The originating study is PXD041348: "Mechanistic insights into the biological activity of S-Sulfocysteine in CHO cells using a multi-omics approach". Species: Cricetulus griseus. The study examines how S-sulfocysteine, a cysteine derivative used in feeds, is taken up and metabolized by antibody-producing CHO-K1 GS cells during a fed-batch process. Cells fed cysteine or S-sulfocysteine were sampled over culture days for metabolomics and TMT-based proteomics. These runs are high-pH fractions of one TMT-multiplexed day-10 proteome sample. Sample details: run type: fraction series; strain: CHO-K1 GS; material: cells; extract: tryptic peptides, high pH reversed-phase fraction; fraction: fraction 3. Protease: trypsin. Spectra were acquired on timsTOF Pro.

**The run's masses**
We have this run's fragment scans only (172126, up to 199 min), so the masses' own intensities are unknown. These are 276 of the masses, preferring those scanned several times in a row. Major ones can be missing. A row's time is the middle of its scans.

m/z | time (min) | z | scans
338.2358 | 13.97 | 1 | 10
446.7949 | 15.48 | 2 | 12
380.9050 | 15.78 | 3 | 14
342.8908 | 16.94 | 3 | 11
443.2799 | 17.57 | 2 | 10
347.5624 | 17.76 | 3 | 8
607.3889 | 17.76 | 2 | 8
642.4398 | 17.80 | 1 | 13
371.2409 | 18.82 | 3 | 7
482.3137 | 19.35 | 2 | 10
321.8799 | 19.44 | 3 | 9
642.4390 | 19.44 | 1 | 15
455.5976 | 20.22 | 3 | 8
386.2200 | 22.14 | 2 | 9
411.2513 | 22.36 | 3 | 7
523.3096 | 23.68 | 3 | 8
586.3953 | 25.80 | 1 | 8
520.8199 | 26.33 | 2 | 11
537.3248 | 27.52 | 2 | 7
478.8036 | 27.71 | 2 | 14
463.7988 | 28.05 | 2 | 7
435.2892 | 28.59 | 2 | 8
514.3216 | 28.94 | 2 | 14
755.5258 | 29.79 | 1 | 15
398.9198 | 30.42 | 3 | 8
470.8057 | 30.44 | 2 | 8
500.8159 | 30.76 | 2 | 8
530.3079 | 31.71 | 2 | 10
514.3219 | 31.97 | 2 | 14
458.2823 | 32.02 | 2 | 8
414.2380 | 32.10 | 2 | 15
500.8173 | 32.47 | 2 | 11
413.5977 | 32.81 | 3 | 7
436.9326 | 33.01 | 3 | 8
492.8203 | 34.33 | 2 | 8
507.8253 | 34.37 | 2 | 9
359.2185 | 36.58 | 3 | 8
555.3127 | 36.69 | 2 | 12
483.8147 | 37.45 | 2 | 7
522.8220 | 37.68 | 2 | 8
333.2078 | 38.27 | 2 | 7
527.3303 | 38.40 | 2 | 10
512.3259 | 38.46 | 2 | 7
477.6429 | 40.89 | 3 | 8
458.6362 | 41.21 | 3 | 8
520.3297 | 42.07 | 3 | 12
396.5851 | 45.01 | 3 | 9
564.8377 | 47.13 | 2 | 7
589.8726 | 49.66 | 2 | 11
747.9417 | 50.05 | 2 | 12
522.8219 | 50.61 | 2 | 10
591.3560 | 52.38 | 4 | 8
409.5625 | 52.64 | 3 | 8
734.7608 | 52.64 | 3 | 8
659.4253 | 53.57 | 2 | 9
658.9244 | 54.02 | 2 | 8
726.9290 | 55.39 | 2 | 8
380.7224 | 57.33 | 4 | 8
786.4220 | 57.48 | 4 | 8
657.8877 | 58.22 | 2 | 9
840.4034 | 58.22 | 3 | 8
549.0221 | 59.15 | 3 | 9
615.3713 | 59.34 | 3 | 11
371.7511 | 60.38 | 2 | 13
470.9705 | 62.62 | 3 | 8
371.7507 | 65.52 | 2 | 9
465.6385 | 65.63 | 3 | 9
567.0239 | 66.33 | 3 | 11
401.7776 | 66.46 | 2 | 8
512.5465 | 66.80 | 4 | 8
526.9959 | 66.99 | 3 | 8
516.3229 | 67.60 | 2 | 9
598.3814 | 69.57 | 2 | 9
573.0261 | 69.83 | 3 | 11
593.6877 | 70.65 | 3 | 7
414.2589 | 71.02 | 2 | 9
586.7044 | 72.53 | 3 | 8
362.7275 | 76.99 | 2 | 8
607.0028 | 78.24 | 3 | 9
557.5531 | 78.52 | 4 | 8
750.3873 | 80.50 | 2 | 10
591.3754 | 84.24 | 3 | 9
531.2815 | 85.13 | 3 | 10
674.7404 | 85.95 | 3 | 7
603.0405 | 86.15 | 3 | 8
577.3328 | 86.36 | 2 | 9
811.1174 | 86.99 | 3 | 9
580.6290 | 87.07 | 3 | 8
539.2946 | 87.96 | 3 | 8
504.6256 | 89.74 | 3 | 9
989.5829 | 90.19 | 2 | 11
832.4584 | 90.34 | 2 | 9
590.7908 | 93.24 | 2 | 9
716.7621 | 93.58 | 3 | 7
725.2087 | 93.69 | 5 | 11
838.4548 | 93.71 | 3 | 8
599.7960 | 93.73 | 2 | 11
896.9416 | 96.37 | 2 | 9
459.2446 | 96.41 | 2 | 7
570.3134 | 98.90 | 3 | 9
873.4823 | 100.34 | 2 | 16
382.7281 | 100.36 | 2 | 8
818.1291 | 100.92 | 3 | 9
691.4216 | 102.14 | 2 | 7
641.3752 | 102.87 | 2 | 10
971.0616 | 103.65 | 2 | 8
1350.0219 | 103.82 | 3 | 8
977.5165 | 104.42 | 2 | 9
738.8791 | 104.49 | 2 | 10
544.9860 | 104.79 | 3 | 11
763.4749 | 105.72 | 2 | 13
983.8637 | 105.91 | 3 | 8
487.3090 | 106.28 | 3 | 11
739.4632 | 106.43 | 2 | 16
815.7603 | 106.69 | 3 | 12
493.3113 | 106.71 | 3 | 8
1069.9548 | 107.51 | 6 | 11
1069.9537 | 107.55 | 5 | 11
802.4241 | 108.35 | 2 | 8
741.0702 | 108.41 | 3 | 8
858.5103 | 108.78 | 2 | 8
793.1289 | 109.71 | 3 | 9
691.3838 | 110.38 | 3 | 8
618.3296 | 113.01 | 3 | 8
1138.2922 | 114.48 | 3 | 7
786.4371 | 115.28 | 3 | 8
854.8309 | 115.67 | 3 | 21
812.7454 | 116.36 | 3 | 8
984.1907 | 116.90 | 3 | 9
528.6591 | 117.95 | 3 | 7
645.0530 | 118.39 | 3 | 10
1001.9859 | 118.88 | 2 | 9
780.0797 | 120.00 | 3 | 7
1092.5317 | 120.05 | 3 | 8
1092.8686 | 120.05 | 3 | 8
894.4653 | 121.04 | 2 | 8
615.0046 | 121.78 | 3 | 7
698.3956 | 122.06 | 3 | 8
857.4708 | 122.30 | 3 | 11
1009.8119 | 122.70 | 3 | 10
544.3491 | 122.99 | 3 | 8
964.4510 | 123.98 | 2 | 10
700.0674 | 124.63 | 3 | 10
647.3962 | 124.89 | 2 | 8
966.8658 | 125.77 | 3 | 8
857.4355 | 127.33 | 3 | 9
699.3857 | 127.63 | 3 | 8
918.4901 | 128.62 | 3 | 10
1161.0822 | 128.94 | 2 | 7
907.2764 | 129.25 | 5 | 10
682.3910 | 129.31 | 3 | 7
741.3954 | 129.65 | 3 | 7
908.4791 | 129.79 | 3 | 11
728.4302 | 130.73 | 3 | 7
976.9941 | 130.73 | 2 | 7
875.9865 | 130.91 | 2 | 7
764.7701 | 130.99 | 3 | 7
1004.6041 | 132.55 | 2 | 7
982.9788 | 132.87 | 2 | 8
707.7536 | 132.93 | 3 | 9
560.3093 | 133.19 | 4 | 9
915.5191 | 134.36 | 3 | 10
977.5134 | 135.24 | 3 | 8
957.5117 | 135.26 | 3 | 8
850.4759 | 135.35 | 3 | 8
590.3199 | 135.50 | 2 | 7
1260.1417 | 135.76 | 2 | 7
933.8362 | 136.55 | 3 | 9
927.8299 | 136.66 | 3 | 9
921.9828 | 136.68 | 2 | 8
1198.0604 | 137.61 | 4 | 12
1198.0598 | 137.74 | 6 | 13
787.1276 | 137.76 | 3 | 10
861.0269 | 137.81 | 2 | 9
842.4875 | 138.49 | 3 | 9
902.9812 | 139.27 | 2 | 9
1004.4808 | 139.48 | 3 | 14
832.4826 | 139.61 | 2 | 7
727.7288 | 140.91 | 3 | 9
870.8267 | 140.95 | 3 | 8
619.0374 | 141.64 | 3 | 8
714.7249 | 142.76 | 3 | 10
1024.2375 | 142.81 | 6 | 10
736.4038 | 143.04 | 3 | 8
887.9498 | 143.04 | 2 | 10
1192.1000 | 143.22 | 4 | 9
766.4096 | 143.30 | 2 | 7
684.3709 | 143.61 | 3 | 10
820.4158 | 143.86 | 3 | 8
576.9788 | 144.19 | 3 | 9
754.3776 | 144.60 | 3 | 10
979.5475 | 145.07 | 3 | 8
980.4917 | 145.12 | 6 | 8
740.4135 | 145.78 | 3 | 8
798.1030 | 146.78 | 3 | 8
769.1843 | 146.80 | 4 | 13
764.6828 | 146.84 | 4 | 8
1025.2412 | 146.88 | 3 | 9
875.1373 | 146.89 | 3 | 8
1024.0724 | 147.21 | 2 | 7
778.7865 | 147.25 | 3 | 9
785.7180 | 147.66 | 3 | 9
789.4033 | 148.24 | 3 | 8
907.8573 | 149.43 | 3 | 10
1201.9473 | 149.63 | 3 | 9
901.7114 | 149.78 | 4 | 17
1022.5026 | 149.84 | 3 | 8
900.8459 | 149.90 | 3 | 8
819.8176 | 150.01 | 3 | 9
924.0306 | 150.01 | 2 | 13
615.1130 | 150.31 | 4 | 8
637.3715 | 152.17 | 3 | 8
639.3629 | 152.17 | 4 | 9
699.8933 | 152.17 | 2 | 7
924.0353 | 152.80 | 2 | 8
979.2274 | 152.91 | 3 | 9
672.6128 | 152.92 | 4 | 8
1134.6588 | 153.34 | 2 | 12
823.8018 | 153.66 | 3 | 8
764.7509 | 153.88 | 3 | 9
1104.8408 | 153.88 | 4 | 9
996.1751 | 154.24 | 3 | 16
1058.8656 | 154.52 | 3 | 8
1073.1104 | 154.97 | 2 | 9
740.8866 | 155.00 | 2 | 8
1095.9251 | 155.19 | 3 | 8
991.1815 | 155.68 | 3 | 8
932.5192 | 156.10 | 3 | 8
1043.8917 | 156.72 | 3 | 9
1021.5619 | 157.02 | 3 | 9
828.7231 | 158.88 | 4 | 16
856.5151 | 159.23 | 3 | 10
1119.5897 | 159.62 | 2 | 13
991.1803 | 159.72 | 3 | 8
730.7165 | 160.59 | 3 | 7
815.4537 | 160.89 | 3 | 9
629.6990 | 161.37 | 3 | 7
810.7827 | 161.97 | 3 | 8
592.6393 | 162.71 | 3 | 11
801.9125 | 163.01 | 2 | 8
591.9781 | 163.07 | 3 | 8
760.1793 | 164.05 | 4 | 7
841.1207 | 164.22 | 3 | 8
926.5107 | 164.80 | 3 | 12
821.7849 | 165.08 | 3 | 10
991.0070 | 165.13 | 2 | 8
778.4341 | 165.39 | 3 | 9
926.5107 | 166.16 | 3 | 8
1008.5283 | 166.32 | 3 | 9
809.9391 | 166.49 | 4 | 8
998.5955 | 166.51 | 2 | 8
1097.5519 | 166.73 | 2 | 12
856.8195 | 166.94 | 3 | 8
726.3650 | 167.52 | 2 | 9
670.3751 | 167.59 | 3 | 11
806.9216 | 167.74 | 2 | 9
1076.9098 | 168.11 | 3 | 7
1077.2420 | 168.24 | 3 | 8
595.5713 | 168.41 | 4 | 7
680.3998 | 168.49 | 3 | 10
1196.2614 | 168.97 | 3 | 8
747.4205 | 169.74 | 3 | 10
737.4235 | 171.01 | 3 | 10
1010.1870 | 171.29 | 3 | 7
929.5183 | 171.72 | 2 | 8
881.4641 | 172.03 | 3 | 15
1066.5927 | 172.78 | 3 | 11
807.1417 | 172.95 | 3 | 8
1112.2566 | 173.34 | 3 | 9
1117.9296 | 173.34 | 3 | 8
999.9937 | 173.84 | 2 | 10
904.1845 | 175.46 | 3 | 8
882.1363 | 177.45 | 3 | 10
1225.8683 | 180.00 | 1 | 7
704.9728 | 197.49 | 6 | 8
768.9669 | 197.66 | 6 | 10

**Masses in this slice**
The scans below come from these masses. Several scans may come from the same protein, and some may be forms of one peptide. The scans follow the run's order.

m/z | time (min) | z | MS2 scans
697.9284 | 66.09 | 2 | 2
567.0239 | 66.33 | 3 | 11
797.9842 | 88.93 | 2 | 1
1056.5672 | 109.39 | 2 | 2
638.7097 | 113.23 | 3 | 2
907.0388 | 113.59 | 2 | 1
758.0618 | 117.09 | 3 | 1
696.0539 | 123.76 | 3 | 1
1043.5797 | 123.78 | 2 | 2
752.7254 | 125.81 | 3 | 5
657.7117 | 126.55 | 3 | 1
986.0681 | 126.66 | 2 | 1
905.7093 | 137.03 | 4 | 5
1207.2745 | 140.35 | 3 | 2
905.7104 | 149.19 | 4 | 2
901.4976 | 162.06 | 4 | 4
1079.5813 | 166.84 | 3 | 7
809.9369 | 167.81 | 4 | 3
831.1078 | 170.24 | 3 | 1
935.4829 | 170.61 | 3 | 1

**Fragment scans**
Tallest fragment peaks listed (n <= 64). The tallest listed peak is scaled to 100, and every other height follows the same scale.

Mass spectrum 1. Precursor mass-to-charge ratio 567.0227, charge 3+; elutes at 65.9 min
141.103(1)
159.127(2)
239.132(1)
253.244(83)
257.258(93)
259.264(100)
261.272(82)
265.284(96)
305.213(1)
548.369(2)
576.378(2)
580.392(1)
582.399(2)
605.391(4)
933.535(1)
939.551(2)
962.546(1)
Leading candidate: (tmtpro)-K(tmtpro)LEDGPK(tmtpro)
How sure: probable
Source protein: Elongation factor 1-alpha 1 (EEF1A1, P62629)
Marked peaks:
cleaved tag: 305.213
y2: 548.369
y3: 605.391
y6: 962.546

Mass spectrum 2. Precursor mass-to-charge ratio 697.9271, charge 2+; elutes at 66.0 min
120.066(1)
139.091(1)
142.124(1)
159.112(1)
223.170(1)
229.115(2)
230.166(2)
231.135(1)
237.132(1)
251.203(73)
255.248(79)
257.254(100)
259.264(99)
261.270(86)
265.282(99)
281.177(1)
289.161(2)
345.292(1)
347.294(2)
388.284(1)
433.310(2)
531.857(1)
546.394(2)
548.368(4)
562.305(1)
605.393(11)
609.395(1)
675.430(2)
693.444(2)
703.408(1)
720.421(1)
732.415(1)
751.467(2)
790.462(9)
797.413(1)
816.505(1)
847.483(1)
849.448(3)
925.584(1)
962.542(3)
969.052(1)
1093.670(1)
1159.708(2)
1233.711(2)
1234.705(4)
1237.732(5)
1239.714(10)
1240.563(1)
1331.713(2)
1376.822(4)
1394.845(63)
Against scan 1, this peptide measures about 304.21 Da lighter. Shared peaks include that scan's y2, y3 and y6.
Leading candidate: K(tmtpro)LEDGPK(tmtpro)
How sure: likely
Source protein: Elongation factor 1-alpha 1 (EEF1A1, P62629), if the peptide is right
Marked peaks:
y1-18: 433.310
b2: 546.394
y2: 548.368
y3: 605.393
b3: 675.430
y4: 720.421
b4: 790.462
b5: 847.483
y5: 849.448
y6: 962.542
parent: 1394.845

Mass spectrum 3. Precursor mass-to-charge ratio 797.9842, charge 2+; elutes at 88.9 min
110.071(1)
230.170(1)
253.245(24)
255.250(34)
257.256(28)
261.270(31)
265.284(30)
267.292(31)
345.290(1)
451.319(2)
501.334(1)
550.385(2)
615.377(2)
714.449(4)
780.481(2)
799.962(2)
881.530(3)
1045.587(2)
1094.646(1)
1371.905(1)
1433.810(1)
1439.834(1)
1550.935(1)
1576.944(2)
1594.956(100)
Leading candidate: (tmtpro)-PVNVTTEVK(tmtpro)
How sure: probable
Source protein: Elongation factor 1-alpha 1 (EEF1A1, P62629)
Marked peaks:
y1: 451.319
b2: 501.334
y2: 550.385
b3: 615.377
b4: 714.449
y4: 780.481
y5: 881.530
b7: 1045.587
y7: 1094.646

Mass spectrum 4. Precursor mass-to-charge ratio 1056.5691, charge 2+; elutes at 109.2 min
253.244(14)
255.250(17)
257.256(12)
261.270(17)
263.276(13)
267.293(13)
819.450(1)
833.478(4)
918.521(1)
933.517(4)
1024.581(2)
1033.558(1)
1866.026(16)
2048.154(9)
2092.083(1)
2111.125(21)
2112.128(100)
Leading candidate: (tmtpro)-SGDAAIVDM(ox)VPGK(tmtpro)PM
How sure: probable
Source protein: Elongation factor 1-alpha 1 (EEF1A1, P62629)
Marked peaks:
b6: 819.450
y5: 833.478
b7: 918.521
b13^2: 933.517
b8: 1033.558
b13: 1866.026
parent: 2112.128

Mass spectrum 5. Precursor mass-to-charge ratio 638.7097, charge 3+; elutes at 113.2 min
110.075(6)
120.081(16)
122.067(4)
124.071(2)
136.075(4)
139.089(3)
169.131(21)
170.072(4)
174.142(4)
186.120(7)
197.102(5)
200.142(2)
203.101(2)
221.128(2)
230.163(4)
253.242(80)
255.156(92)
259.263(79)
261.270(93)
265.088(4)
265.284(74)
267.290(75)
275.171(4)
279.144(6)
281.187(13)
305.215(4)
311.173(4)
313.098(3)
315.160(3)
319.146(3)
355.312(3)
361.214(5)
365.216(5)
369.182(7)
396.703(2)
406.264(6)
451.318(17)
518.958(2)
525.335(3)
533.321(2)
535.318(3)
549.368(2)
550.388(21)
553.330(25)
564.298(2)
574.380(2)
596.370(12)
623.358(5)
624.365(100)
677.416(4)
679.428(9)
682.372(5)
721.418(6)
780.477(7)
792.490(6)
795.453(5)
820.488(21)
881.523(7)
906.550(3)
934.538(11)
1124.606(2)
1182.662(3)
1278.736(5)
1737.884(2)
Against scan 3, the neutral mass is about 319.15 Da heavier. The peaks in common include that scan's y1, y2, y4 and y5. Moved by the same mass: that scan's b2 to 820.488 (b5 here), b3 to 934.538 (b6 here).
Leading candidate: (tmtpro)-TFAPVNVTTEVK(tmtpro)
How sure: confident
Source protein: Elongation factor 1-alpha 1 (EEF1A1, P62629)
Marked peaks:
immonium F: 120.081
cleaved tag: 305.215
int. PVN: 311.173
b1: 406.264
y1: 451.318
a2: 525.335
b2-18: 535.318
y2: 550.388
b2: 553.330
a3: 596.370
b3: 624.365
y3: 679.428
b4: 721.418
y4: 780.477
a5: 792.490
b5: 820.488
y5: 881.523
b6: 934.538

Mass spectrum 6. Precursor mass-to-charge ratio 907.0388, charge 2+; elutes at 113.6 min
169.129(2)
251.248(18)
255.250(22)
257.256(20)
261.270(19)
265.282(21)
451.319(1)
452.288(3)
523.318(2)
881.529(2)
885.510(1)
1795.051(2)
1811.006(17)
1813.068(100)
Against scan 5, this peptide measures about 101.04 Da lighter. The peaks in common include scan 5's y1 and y5. Shifted by that mass: scan 5's b2 to 452.288 (b1 here), b3 to 523.318 (b2 here).
Leading candidate: (tmtpro)-FAPVNVTTEVK(tmtpro)
How sure: probable
Source protein: Elongation factor 1-alpha 1 (EEF1A1, P62629)
Marked peaks:
y1: 451.319
b1: 452.288
b2: 523.318
y5: 881.529
parent: 1813.068

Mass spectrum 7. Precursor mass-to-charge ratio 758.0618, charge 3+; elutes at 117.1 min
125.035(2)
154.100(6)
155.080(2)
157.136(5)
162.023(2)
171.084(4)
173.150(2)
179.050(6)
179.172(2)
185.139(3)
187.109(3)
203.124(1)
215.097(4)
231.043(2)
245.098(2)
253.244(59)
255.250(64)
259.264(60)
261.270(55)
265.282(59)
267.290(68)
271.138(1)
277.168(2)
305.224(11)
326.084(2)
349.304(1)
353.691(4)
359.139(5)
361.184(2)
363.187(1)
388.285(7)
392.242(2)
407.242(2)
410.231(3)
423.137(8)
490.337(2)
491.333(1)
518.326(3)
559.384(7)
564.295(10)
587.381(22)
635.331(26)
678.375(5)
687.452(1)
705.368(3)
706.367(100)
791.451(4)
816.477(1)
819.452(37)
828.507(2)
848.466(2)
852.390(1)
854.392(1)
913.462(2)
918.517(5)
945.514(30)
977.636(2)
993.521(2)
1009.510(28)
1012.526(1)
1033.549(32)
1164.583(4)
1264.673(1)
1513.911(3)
Relative to scan 4, this peptide measures about 160.04 Da heavier. The peaks in common include that scan's b6, b7 and b8.
Leading candidate: (tmtpro)-SGDAAIVDMVPGK(tmtpro)PM(ox)C(cam)
How sure: confident
Source protein: Elongation factor 1-alpha 1 (EEF1A1, P62629)
Marked peaks:
y1: 179.050
y2: 326.084
y3-64: 359.139
b1: 392.242
y3: 423.137
b3: 564.295
int. PGK(tmtpro): 587.381
b4: 635.331
a5: 678.375
b5: 706.367
b6: 819.452
y5-64: 848.466
b7: 918.517
y6-64: 945.514
y6: 1009.510
b8: 1033.549
b9: 1164.583

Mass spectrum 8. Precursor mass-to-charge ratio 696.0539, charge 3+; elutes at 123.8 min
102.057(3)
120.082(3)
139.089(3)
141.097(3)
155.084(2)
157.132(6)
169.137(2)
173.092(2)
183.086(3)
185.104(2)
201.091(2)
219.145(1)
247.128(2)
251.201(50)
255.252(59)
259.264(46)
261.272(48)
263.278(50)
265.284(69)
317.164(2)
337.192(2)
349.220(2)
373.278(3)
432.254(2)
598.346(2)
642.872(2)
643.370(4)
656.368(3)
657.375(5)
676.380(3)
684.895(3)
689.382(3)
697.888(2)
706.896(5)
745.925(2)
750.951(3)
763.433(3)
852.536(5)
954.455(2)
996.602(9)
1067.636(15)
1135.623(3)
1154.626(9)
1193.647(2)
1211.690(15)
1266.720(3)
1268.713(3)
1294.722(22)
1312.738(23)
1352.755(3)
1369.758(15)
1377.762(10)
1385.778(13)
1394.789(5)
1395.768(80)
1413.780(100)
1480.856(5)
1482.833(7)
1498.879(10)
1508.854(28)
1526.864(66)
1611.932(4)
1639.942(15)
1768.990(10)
Leading candidate: (tmtpro)-K(tmtpro)DGSASGTTLLEALD
How sure: confident
Source protein: Elongation factor 1-alpha 1 (EEF1A1, P62629)
Marked peaks:
y2: 247.128
b2: 852.536
b4: 996.602
b5: 1067.636
b7: 1211.690
b8-18: 1294.722
b8: 1312.738
a9: 1385.778
b9-18: 1395.768
b9: 1413.780
a10: 1498.879
b10-18: 1508.854
b10: 1526.864
b11: 1639.942
b12: 1768.990

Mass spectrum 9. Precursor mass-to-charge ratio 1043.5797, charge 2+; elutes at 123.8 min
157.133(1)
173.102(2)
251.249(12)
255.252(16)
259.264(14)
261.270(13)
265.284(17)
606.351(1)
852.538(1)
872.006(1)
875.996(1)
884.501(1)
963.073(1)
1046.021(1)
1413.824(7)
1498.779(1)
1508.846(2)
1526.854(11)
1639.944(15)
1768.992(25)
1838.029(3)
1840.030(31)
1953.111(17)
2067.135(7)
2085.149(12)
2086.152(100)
Same neutral mass as scan 8, in a different charge state and at about the same time. The peaks in common include that scan's b2, b10, b11 and b12.
Leading candidate: (tmtpro)-K(tmtpro)DGSASGTTLLEALD
How sure: confident
Source protein: Elongation factor 1-alpha 1 (EEF1A1, P62629)
Marked peaks:
b7^2: 606.351
b2: 852.538
b12-18^2: 875.996
b10-18: 1508.846
b10: 1526.854
b11: 1639.944
b12: 1768.992
b13: 1840.030
b14: 1953.111
parent: 2086.152

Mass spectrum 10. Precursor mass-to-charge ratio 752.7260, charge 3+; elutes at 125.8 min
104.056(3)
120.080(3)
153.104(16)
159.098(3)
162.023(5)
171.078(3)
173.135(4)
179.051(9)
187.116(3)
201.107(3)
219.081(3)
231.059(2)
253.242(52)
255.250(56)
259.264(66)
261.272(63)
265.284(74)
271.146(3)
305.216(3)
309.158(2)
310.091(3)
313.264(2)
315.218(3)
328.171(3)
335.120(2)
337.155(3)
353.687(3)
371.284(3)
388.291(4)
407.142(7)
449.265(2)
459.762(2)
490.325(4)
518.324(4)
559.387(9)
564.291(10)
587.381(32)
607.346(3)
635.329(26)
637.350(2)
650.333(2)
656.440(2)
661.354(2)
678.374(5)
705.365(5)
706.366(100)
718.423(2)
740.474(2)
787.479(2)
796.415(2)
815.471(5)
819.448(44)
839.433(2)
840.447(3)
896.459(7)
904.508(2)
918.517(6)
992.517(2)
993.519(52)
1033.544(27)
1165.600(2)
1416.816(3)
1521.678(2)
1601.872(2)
Against scan 7, this peptide measures about 16.01 Da lighter. Shared peaks include that scan's b3, b4, b5, b6, b7, b8 and y1. Moved by the same mass: that scan's y6 to 993.519.
Leading candidate: (tmtpro)-SGDAAIVDMVPGK(tmtpro)PMC(cam)
How sure: confident
Source protein: Elongation factor 1-alpha 1 (EEF1A1, P62629)
Marked peaks:
y1: 179.051
y2: 310.091
y3: 407.142
b2: 449.265
b3: 564.291
int. PGK(tmtpro): 587.381
b4: 635.329
a5: 678.374
b5: 706.366
int. GK(tmtpro)PM: 718.423
int. PGK(tmtpro)PM: 815.471
b6: 819.448
y4: 839.433
y5: 896.459
b7: 918.517
y6: 993.519
b8: 1033.544

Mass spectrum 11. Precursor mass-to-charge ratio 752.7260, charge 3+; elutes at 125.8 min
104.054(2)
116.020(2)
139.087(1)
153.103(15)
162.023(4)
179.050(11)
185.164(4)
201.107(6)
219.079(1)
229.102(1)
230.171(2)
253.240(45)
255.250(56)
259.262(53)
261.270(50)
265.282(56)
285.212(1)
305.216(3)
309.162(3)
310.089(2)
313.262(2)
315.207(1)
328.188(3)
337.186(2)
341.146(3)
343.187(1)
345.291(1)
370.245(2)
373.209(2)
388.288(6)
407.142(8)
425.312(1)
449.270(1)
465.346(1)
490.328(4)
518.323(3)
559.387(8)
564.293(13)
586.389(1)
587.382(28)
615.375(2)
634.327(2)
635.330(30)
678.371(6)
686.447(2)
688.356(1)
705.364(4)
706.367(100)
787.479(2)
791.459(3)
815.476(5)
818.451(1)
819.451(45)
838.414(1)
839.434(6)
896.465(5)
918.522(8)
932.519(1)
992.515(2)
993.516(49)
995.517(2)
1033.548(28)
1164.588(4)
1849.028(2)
Same precursor as scan 10 and at about the same time. Shared peaks include scan 10's b7, b8, y1, y2, y3, y4, y5 and y6.
Leading candidate: (tmtpro)-SGDAAIVDMVPGK(tmtpro)PMC(cam)
How sure: confident
Source protein: Elongation factor 1-alpha 1 (EEF1A1, P62629)
Marked peaks:
immonium M: 104.054
y1: 179.050
int. PM-28: 201.107
int. PM: 229.102
cleaved tag: 305.216
y2: 310.089
int. IVD: 328.188
y3: 407.142
b2: 449.270
int. GK(tmtpro): 490.328
b3: 564.293
int. PGK(tmtpro): 587.382
b4: 635.330
a5: 678.371
int. VPGK(tmtpro): 686.447
b5-18: 688.356
b5: 706.367
a6: 791.459
int. PGK(tmtpro)PM: 815.476
b6: 819.451
y4: 839.434
y5: 896.465
b7: 918.522
y6: 993.516
b8: 1033.548
b9: 1164.588

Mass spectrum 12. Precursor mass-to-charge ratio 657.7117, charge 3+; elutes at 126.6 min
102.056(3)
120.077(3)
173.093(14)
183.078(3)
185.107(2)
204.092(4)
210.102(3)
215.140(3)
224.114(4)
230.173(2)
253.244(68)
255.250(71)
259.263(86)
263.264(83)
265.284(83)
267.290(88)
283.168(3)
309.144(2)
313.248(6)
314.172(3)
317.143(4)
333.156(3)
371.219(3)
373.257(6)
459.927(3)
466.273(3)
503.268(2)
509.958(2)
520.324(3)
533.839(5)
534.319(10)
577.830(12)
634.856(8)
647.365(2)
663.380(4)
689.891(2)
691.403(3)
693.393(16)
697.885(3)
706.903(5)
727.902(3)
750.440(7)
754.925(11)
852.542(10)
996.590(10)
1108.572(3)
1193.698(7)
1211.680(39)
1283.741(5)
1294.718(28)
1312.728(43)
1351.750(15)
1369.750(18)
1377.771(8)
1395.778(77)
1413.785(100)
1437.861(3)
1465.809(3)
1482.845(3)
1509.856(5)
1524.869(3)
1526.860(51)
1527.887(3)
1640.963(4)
Compared with scan 8, this peptide measures about 115.03 Da lighter. Recurring here: scan 8's b2, b4, b7, b8, b9 and b10.
Leading candidate: (tmtpro)-K(tmtpro)DGSASGTTLLEAL
How sure: confident
Source protein: Elongation factor 1-alpha 1 (EEF1A1, P62629)
Marked peaks:
immonium E: 102.056
y3-18: 314.172
int. ASGT: 317.143
b5^2: 534.319
b6^2: 577.830
b10-18^2: 754.925
b2: 852.542
b4: 996.590
b7: 1211.680
b8-18: 1294.718
b8: 1312.728
b9-18: 1395.778
b9: 1413.785
b10: 1526.860

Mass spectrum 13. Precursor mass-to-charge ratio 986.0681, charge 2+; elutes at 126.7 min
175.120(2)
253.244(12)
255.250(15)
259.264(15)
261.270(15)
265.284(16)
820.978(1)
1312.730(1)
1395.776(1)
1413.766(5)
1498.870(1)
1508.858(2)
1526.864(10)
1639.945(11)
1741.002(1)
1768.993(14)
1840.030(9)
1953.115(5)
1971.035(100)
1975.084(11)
Same neutral mass as scan 12, at another charge and at about the same time. Shared peaks include scan 12's b8, b9 and b10.
Leading candidate: (tmtpro)-K(tmtpro)DGSASGTTLLEAL
How sure: probable
Source protein: Elongation factor 1-alpha 1 (EEF1A1, P62629)
Marked peaks:
b8: 1312.730
b9-18: 1395.776
b9: 1413.766
a10: 1498.870
b10-18: 1508.858
b10: 1526.864
b11: 1639.945
a12: 1741.002
b12: 1768.993
b13: 1840.030

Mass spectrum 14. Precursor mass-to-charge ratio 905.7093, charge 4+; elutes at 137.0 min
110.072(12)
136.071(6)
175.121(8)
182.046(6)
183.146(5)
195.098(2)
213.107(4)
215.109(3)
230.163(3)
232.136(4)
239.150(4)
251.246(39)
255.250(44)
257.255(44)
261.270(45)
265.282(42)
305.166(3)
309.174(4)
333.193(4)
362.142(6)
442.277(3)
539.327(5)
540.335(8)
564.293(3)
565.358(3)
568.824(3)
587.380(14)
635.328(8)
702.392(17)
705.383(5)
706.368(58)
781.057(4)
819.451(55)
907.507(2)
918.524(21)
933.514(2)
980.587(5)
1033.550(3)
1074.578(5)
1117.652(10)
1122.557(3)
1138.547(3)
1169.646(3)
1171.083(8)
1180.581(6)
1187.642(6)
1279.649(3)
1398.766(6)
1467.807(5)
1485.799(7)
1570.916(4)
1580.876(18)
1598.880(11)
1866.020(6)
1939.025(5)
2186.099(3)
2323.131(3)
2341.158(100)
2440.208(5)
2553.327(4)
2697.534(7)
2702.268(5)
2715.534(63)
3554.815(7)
Relative to scan 7, this peptide measures about 1347.64 Da heavier. Recurring here: that scan's b3, b4, b5, b6, b7 and b8.
Leading candidate: (tmtpro)-SGDAAIVDM(ox)VPGK(tmtpro)PMC(cam)VESFSDYPPLGR
How sure: confident
Source protein: Elongation factor 1-alpha 1 (EEF1A1, P62629)
Marked peaks:
y1: 175.121
y2: 232.136
y4: 442.277
y5: 539.327
b3: 564.293
int. PGK(tmtpro): 587.380
b4: 635.328
y6: 702.392
b5: 706.368
y18^3: 781.057
b6: 819.451
b7: 918.524
b13^2: 933.514
b8: 1033.550
y17^2: 1122.557
y10: 1138.547
y18^2: 1171.083
b9: 1180.581
b10: 1279.649
b13: 1866.020
y18-18: 2323.131
y18: 2341.158
y19: 2440.208
y21: 2702.268
Looks chimeric with: (tmtpro)-TVPLAGHVGFDSLPDQLVNK(tmtpro)/3 at m/z 905.85, with y2 565.358, b7 980.587, y7 1117.652, b11 1398.766, b12 1485.799, b13 1598.880, b16 1939.025

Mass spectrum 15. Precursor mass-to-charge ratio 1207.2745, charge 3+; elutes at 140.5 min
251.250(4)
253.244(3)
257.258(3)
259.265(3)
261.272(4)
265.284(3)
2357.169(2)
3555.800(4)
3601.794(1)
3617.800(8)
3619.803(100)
Leading candidate: (tmtpro)-SGDAAIVDMVPGK(tmtpro)PM(ox)C(cam)VESFSDYPPLGR
How sure: possible
Competing matches: (tmtpro)-SGDAAIVDM(ox)VPGK(tmtpro)PMC(cam)VESFSDYPPLGR - unlikely
Too few site-determining ions to place the modification firmly.
Source protein: Elongation factor 1-alpha 1 (EEF1A1, P62629), if the peptide is right
Marked peaks for the leading candidate:
y18: 2357.169
parent: 3619.803

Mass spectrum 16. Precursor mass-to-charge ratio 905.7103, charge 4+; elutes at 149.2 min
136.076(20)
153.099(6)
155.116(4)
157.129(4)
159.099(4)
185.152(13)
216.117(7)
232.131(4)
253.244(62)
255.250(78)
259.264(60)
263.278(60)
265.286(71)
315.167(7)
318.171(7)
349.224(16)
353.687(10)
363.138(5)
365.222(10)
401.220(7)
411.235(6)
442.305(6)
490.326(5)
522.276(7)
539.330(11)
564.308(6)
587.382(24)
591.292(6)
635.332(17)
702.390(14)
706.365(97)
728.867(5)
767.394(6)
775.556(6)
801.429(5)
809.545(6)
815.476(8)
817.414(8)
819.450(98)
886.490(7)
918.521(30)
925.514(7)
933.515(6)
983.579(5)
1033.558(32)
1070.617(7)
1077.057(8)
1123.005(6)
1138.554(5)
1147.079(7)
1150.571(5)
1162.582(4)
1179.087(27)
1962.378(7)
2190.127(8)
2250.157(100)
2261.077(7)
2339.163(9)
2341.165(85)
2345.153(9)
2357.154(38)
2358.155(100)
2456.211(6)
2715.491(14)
The same precursor as scan 14, but 12 min later. A modification may sit on another residue here, which would move the fragments between the two sites. The peaks in common include that scan's b4, b5, b6, b7, b8, y5, y6 and y10.
Leading candidate: (tmtpro)-SGDAAIVDMVPGK(tmtpro)PM(ox)C(cam)VESFSDYPPLGR
How sure: probable
Source protein: Elongation factor 1-alpha 1 (EEF1A1, P62629)
Marked peaks:
immonium Y: 136.076
y5: 539.330
int. PGK(tmtpro): 587.382
b4: 635.332
y6: 702.390
b5: 706.365
b6-18: 801.429
y7: 817.414
b6: 819.450
b7: 918.521
b13^2: 925.514
b8: 1033.558
y10: 1138.554
y18-64^2: 1147.079
y18^2: 1179.087
y18-18: 2339.163
y18: 2357.154
y18+i: 2358.155
y19: 2456.211

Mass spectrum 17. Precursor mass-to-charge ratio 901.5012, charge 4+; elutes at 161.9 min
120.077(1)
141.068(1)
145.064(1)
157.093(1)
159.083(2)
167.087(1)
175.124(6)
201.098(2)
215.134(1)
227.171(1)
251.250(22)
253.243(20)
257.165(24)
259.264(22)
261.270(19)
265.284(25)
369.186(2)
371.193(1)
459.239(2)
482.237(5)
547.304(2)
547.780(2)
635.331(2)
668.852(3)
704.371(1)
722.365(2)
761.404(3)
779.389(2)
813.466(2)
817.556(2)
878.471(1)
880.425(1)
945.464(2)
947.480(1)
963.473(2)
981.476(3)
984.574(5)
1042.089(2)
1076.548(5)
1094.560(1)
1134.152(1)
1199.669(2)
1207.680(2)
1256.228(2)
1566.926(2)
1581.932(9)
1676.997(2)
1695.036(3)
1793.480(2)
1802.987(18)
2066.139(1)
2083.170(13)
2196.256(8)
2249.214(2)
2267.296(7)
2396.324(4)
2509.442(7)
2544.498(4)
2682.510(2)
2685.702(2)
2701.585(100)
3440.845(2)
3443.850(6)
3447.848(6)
Leading candidate: (tmtpro)-DGSASGTTLLEALDC(cam)ILPPTRPTDK(tmtpro)PLR
How sure: confident
Source protein: Elongation factor 1-alpha 1 (EEF1A1, P62629)
Marked peaks:
b4: 635.331
b5: 722.365
b6: 779.389
y4: 817.556
b7: 880.425
b8-18: 963.473
b8: 981.476
y14^2: 984.574
y15^2: 1042.089
b9-18: 1076.548
b9: 1094.560
y17^2: 1134.152
y11: 1581.932
y12-18: 1676.997
y12: 1695.036
y15-17: 2066.139
y15: 2083.170
y16: 2196.256
y17: 2267.296
y18: 2396.324
y19: 2509.442

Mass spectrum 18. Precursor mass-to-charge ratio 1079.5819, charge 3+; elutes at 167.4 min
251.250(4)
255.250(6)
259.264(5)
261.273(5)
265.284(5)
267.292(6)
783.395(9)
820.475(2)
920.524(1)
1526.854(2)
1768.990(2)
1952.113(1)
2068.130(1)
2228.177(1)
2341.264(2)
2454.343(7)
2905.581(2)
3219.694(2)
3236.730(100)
Relative to scan 13, this peptide measures about 1265.60 Da heavier. Shared peaks include scan 13's b10 and b12. Moved by the same mass: that scan's b11 to 2905.581 (b22 here).
Leading candidate: (tmtpro)-K(tmtpro)DGSASGTTLLEALDC(cam)ILPPTRPTD
How sure: probable
Source protein: Elongation factor 1-alpha 1 (EEF1A1, P62629)
Marked peaks:
y7: 783.395
b11^2: 820.475
b13^2: 920.524
b10: 1526.854
b12: 1768.990
b15: 2068.130
b16: 2228.177
b17: 2341.264
b18: 2454.343
b22: 2905.581
parent: 3236.730

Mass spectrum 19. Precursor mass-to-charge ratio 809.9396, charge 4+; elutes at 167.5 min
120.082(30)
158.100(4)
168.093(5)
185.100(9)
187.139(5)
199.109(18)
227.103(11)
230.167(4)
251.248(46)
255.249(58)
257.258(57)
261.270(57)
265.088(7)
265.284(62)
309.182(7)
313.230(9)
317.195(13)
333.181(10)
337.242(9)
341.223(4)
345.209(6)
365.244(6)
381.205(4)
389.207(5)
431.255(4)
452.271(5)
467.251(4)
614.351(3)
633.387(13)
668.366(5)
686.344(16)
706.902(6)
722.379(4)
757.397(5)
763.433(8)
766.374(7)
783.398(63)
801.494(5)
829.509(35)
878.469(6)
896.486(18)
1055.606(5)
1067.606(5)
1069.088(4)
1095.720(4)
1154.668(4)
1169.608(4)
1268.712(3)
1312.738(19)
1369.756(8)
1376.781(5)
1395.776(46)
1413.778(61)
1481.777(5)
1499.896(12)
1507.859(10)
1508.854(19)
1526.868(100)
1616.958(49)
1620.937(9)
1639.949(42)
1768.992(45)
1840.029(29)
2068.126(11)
Same neutral mass as scan 18, at another charge and at about the same time. The peaks in common include scan 18's b10, b12, b15 and y7.
Leading candidate: (tmtpro)-K(tmtpro)DGSASGTTLLEALDC(cam)ILPPTRPTD
How sure: probable
Source protein: Elongation factor 1-alpha 1 (EEF1A1, P62629)
Marked peaks:
int. PT: 199.109
y6: 686.344
y7-17: 766.374
y7: 783.398
y8-18: 878.469
y8: 896.486
b6: 1154.668
y10: 1169.608
b8: 1312.738
b9-18: 1395.776
b9: 1413.778
b10-18: 1508.854
b10: 1526.868
b11: 1639.949
b12: 1768.992
b13: 1840.029
b15: 2068.126

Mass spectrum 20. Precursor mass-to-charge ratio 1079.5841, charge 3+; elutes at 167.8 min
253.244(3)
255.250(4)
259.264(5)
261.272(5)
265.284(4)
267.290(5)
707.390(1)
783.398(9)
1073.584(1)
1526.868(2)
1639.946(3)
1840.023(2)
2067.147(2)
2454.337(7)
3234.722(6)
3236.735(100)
Same neutral mass as scan 19, at another charge and at about the same time. Recurring here: scan 19's b10, b11, b13 and y7.
Leading candidate: (tmtpro)-K(tmtpro)DGSASGTTLLEALDC(cam)ILPPTRPTD
How sure: possible
Source protein: Elongation factor 1-alpha 1 (EEF1A1, P62629), if the peptide is right
Marked peaks:
b9^2: 707.390
y7: 783.398
parent-18^3: 1073.584
b10: 1526.868
b11: 1639.946
b13: 1840.023
b18: 2454.337
parent: 3236.735

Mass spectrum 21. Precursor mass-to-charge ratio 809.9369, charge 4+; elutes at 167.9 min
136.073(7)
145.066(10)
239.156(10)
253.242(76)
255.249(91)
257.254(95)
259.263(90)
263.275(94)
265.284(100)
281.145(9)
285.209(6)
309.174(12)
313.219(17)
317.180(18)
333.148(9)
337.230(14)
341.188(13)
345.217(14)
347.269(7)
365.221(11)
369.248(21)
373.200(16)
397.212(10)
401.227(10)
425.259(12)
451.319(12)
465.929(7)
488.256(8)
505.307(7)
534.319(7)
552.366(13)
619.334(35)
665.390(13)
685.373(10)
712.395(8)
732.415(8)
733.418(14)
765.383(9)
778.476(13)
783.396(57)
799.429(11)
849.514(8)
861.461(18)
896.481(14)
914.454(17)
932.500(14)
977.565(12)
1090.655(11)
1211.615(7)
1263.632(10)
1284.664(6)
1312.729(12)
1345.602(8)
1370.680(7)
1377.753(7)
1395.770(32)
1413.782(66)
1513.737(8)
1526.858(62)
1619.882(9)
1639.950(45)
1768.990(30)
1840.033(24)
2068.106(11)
The same neutral mass as scan 18, in a different charge state. Shared peaks include that scan's b10, b12 and y7.
Leading candidate: (tmtpro)-K(tmtpro)DGSASGTTLLEALDC(cam)ILPPTRPTD
How sure: probable
Source protein: Elongation factor 1-alpha 1 (EEF1A1, P62629)
Marked peaks:
b5^2: 534.319
y7-18: 765.383
y7: 783.396
y8: 896.481
b8: 1312.729
b9-18: 1395.770
b9: 1413.782
b10: 1526.858
b11: 1639.950
b12: 1768.990
b13: 1840.033

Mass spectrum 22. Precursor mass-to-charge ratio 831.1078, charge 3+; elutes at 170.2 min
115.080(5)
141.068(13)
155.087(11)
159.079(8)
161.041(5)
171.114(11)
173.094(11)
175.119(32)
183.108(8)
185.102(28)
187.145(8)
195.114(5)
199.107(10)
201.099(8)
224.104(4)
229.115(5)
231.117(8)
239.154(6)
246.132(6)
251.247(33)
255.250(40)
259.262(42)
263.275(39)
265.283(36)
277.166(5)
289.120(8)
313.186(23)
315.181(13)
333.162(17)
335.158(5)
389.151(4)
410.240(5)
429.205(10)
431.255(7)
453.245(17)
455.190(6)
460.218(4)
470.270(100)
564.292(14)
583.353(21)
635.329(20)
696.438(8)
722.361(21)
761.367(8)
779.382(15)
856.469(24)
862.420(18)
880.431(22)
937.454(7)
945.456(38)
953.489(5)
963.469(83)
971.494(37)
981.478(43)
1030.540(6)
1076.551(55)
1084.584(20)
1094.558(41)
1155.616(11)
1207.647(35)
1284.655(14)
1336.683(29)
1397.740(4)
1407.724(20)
Compared with scan 17, the neutral mass is about 1111.67 Da lighter. Shared peaks include scan 17's b4, b5, b6, b7, b8 and b9. Shifted by that mass: scan 17's y11 to 470.270 (y4 here), y12 to 583.353 (y5 here), y15 to 971.494 (y8 here), y16 to 1084.584 (y9 here), y17 to 1155.616 (y10 here).
Leading candidate: (tmtpro)-DGSASGTTLLEALDC(cam)ILPPTR
How sure: confident
Source protein: Elongation factor 1-alpha 1 (EEF1A1, P62629)
Marked peaks:
int. PT-28: 171.114
y1: 175.119
int. PP: 195.114
int. PT: 199.107
int. LD: 229.115
y4-17: 453.245
y4: 470.270
b3: 564.292
y5: 583.353
b4: 635.329
y6: 696.438
b5: 722.361
b6-18: 761.367
b6: 779.382
y7: 856.469
b7-18: 862.420
b7: 880.431
y8-18: 953.489
b8-18: 963.469
y8: 971.494
b8: 981.478
b9-18: 1076.551
y9: 1084.584
b9: 1094.558
y10: 1155.616
b10: 1207.647
y11: 1284.655
b11: 1336.683
y12: 1397.740
b12: 1407.724

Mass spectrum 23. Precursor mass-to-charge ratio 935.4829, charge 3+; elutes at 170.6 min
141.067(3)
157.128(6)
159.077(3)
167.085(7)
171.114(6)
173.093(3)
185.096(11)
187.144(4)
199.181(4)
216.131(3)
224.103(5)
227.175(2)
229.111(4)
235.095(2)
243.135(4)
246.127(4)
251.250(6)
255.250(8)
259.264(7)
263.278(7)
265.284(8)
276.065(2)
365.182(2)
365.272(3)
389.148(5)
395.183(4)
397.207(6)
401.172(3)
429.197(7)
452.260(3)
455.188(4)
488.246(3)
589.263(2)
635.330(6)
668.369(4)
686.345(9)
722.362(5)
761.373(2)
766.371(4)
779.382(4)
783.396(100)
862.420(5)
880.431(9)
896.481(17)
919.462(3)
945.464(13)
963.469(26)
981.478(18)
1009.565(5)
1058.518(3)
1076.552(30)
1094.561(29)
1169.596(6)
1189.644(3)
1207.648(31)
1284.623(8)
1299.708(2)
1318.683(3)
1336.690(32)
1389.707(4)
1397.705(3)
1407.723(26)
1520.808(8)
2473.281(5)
Compared with scan 22, the neutral mass is about 313.13 Da heavier. Shared peaks include scan 22's b5, b6, b7, b8, b9, b10, b11 and b12. Shifted by that mass: scan 22's y1 to 488.246 (y4 here), y4 to 783.396 (y7 here), y5 to 896.481 (y8 here), y6 to 1009.565 (y9 here), y7 to 1169.596 (y10 here).
Leading candidate: (tmtpro)-DGSASGTTLLEALDC(cam)ILPPTRPTD
How sure: confident
Source protein: Elongation factor 1-alpha 1 (EEF1A1, P62629)
Marked peaks:
int. SA-18: 141.067
int. SA: 159.077
int. LL-28: 199.181
int. LL: 227.175
y2: 235.095
int. LE: 243.135
int. DC(cam): 276.065
int. LDC(cam): 389.148
int. EALD: 429.197
int. PPTR: 452.260
y4: 488.246
b4: 635.330
y6: 686.345
b5: 722.362
b6-18: 761.373
y7-17: 766.371
b6: 779.382
y7: 783.396
b7-18: 862.420
b7: 880.431
y8: 896.481
b8-18: 963.469
b8: 981.478
y9: 1009.565
b9-18: 1076.552
b9: 1094.561
y10: 1169.596
b10-18: 1189.644
b10: 1207.648
y11: 1284.623
b11-18: 1318.683
b11: 1336.690
b12-18: 1389.707
y12: 1397.705
b12: 1407.723
b13: 1520.808
b21: 2473.281

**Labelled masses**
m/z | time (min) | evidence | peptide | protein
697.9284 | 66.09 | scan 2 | K(tmtpro)LEDGPK(tmtpro) (uncertain) | EEF1A1, if the peptide is right
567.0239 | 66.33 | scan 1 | (tmtpro)-K(tmtpro)LEDGPK(tmtpro) | EEF1A1
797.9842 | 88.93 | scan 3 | (tmtpro)-PVNVTTEVK(tmtpro) | EEF1A1
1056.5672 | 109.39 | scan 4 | (tmtpro)-SGDAAIVDM(ox)VPGK(tmtpro)PM | EEF1A1
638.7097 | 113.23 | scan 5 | (tmtpro)-TFAPVNVTTEVK(tmtpro) | EEF1A1
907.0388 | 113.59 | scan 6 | (tmtpro)-FAPVNVTTEVK(tmtpro) | EEF1A1
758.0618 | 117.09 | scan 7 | (tmtpro)-SGDAAIVDMVPGK(tmtpro)PM(ox)C(cam) | EEF1A1
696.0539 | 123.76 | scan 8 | (tmtpro)-K(tmtpro)DGSASGTTLLEALD | EEF1A1
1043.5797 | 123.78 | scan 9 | (tmtpro)-K(tmtpro)DGSASGTTLLEALD | EEF1A1
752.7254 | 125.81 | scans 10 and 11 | (tmtpro)-SGDAAIVDMVPGK(tmtpro)PMC(cam) | EEF1A1
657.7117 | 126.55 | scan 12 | (tmtpro)-K(tmtpro)DGSASGTTLLEAL | EEF1A1
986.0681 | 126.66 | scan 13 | (tmtpro)-K(tmtpro)DGSASGTTLLEAL | EEF1A1
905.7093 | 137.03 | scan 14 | (tmtpro)-SGDAAIVDM(ox)VPGK(tmtpro)PMC(cam)VESFSDYPPLGR | EEF1A1
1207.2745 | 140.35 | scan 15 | (tmtpro)-SGDAAIVDMVPGK(tmtpro)PM(ox)C(cam)VESFSDYPPLGR (only a guess) | EEF1A1, if the peptide is right
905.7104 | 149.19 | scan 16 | (tmtpro)-SGDAAIVDMVPGK(tmtpro)PM(ox)C(cam)VESFSDYPPLGR | EEF1A1
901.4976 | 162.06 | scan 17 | (tmtpro)-DGSASGTTLLEALDC(cam)ILPPTRPTDK(tmtpro)PLR | EEF1A1
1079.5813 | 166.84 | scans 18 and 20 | (tmtpro)-K(tmtpro)DGSASGTTLLEALDC(cam)ILPPTRPTD | EEF1A1
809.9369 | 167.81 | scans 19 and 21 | (tmtpro)-K(tmtpro)DGSASGTTLLEALDC(cam)ILPPTRPTD | EEF1A1
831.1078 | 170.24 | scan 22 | (tmtpro)-DGSASGTTLLEALDC(cam)ILPPTR | EEF1A1
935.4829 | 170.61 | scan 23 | (tmtpro)-DGSASGTTLLEALDC(cam)ILPPTRPTD | EEF1A1

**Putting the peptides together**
- Scans 1, 3, 4, 5, 6, 7, 8, 9, 10, 11, 12, 13, 14, 16, 17, 18, 19, 21, 22 and 23: 13 peptides of Elongation factor 1-alpha 1 (EEF1A1, P62629). These scans cover residues 219-247, 279-290, 386-392 and 396-423 of its 462 residues. Scans 2, 15 and 20 may belong here too.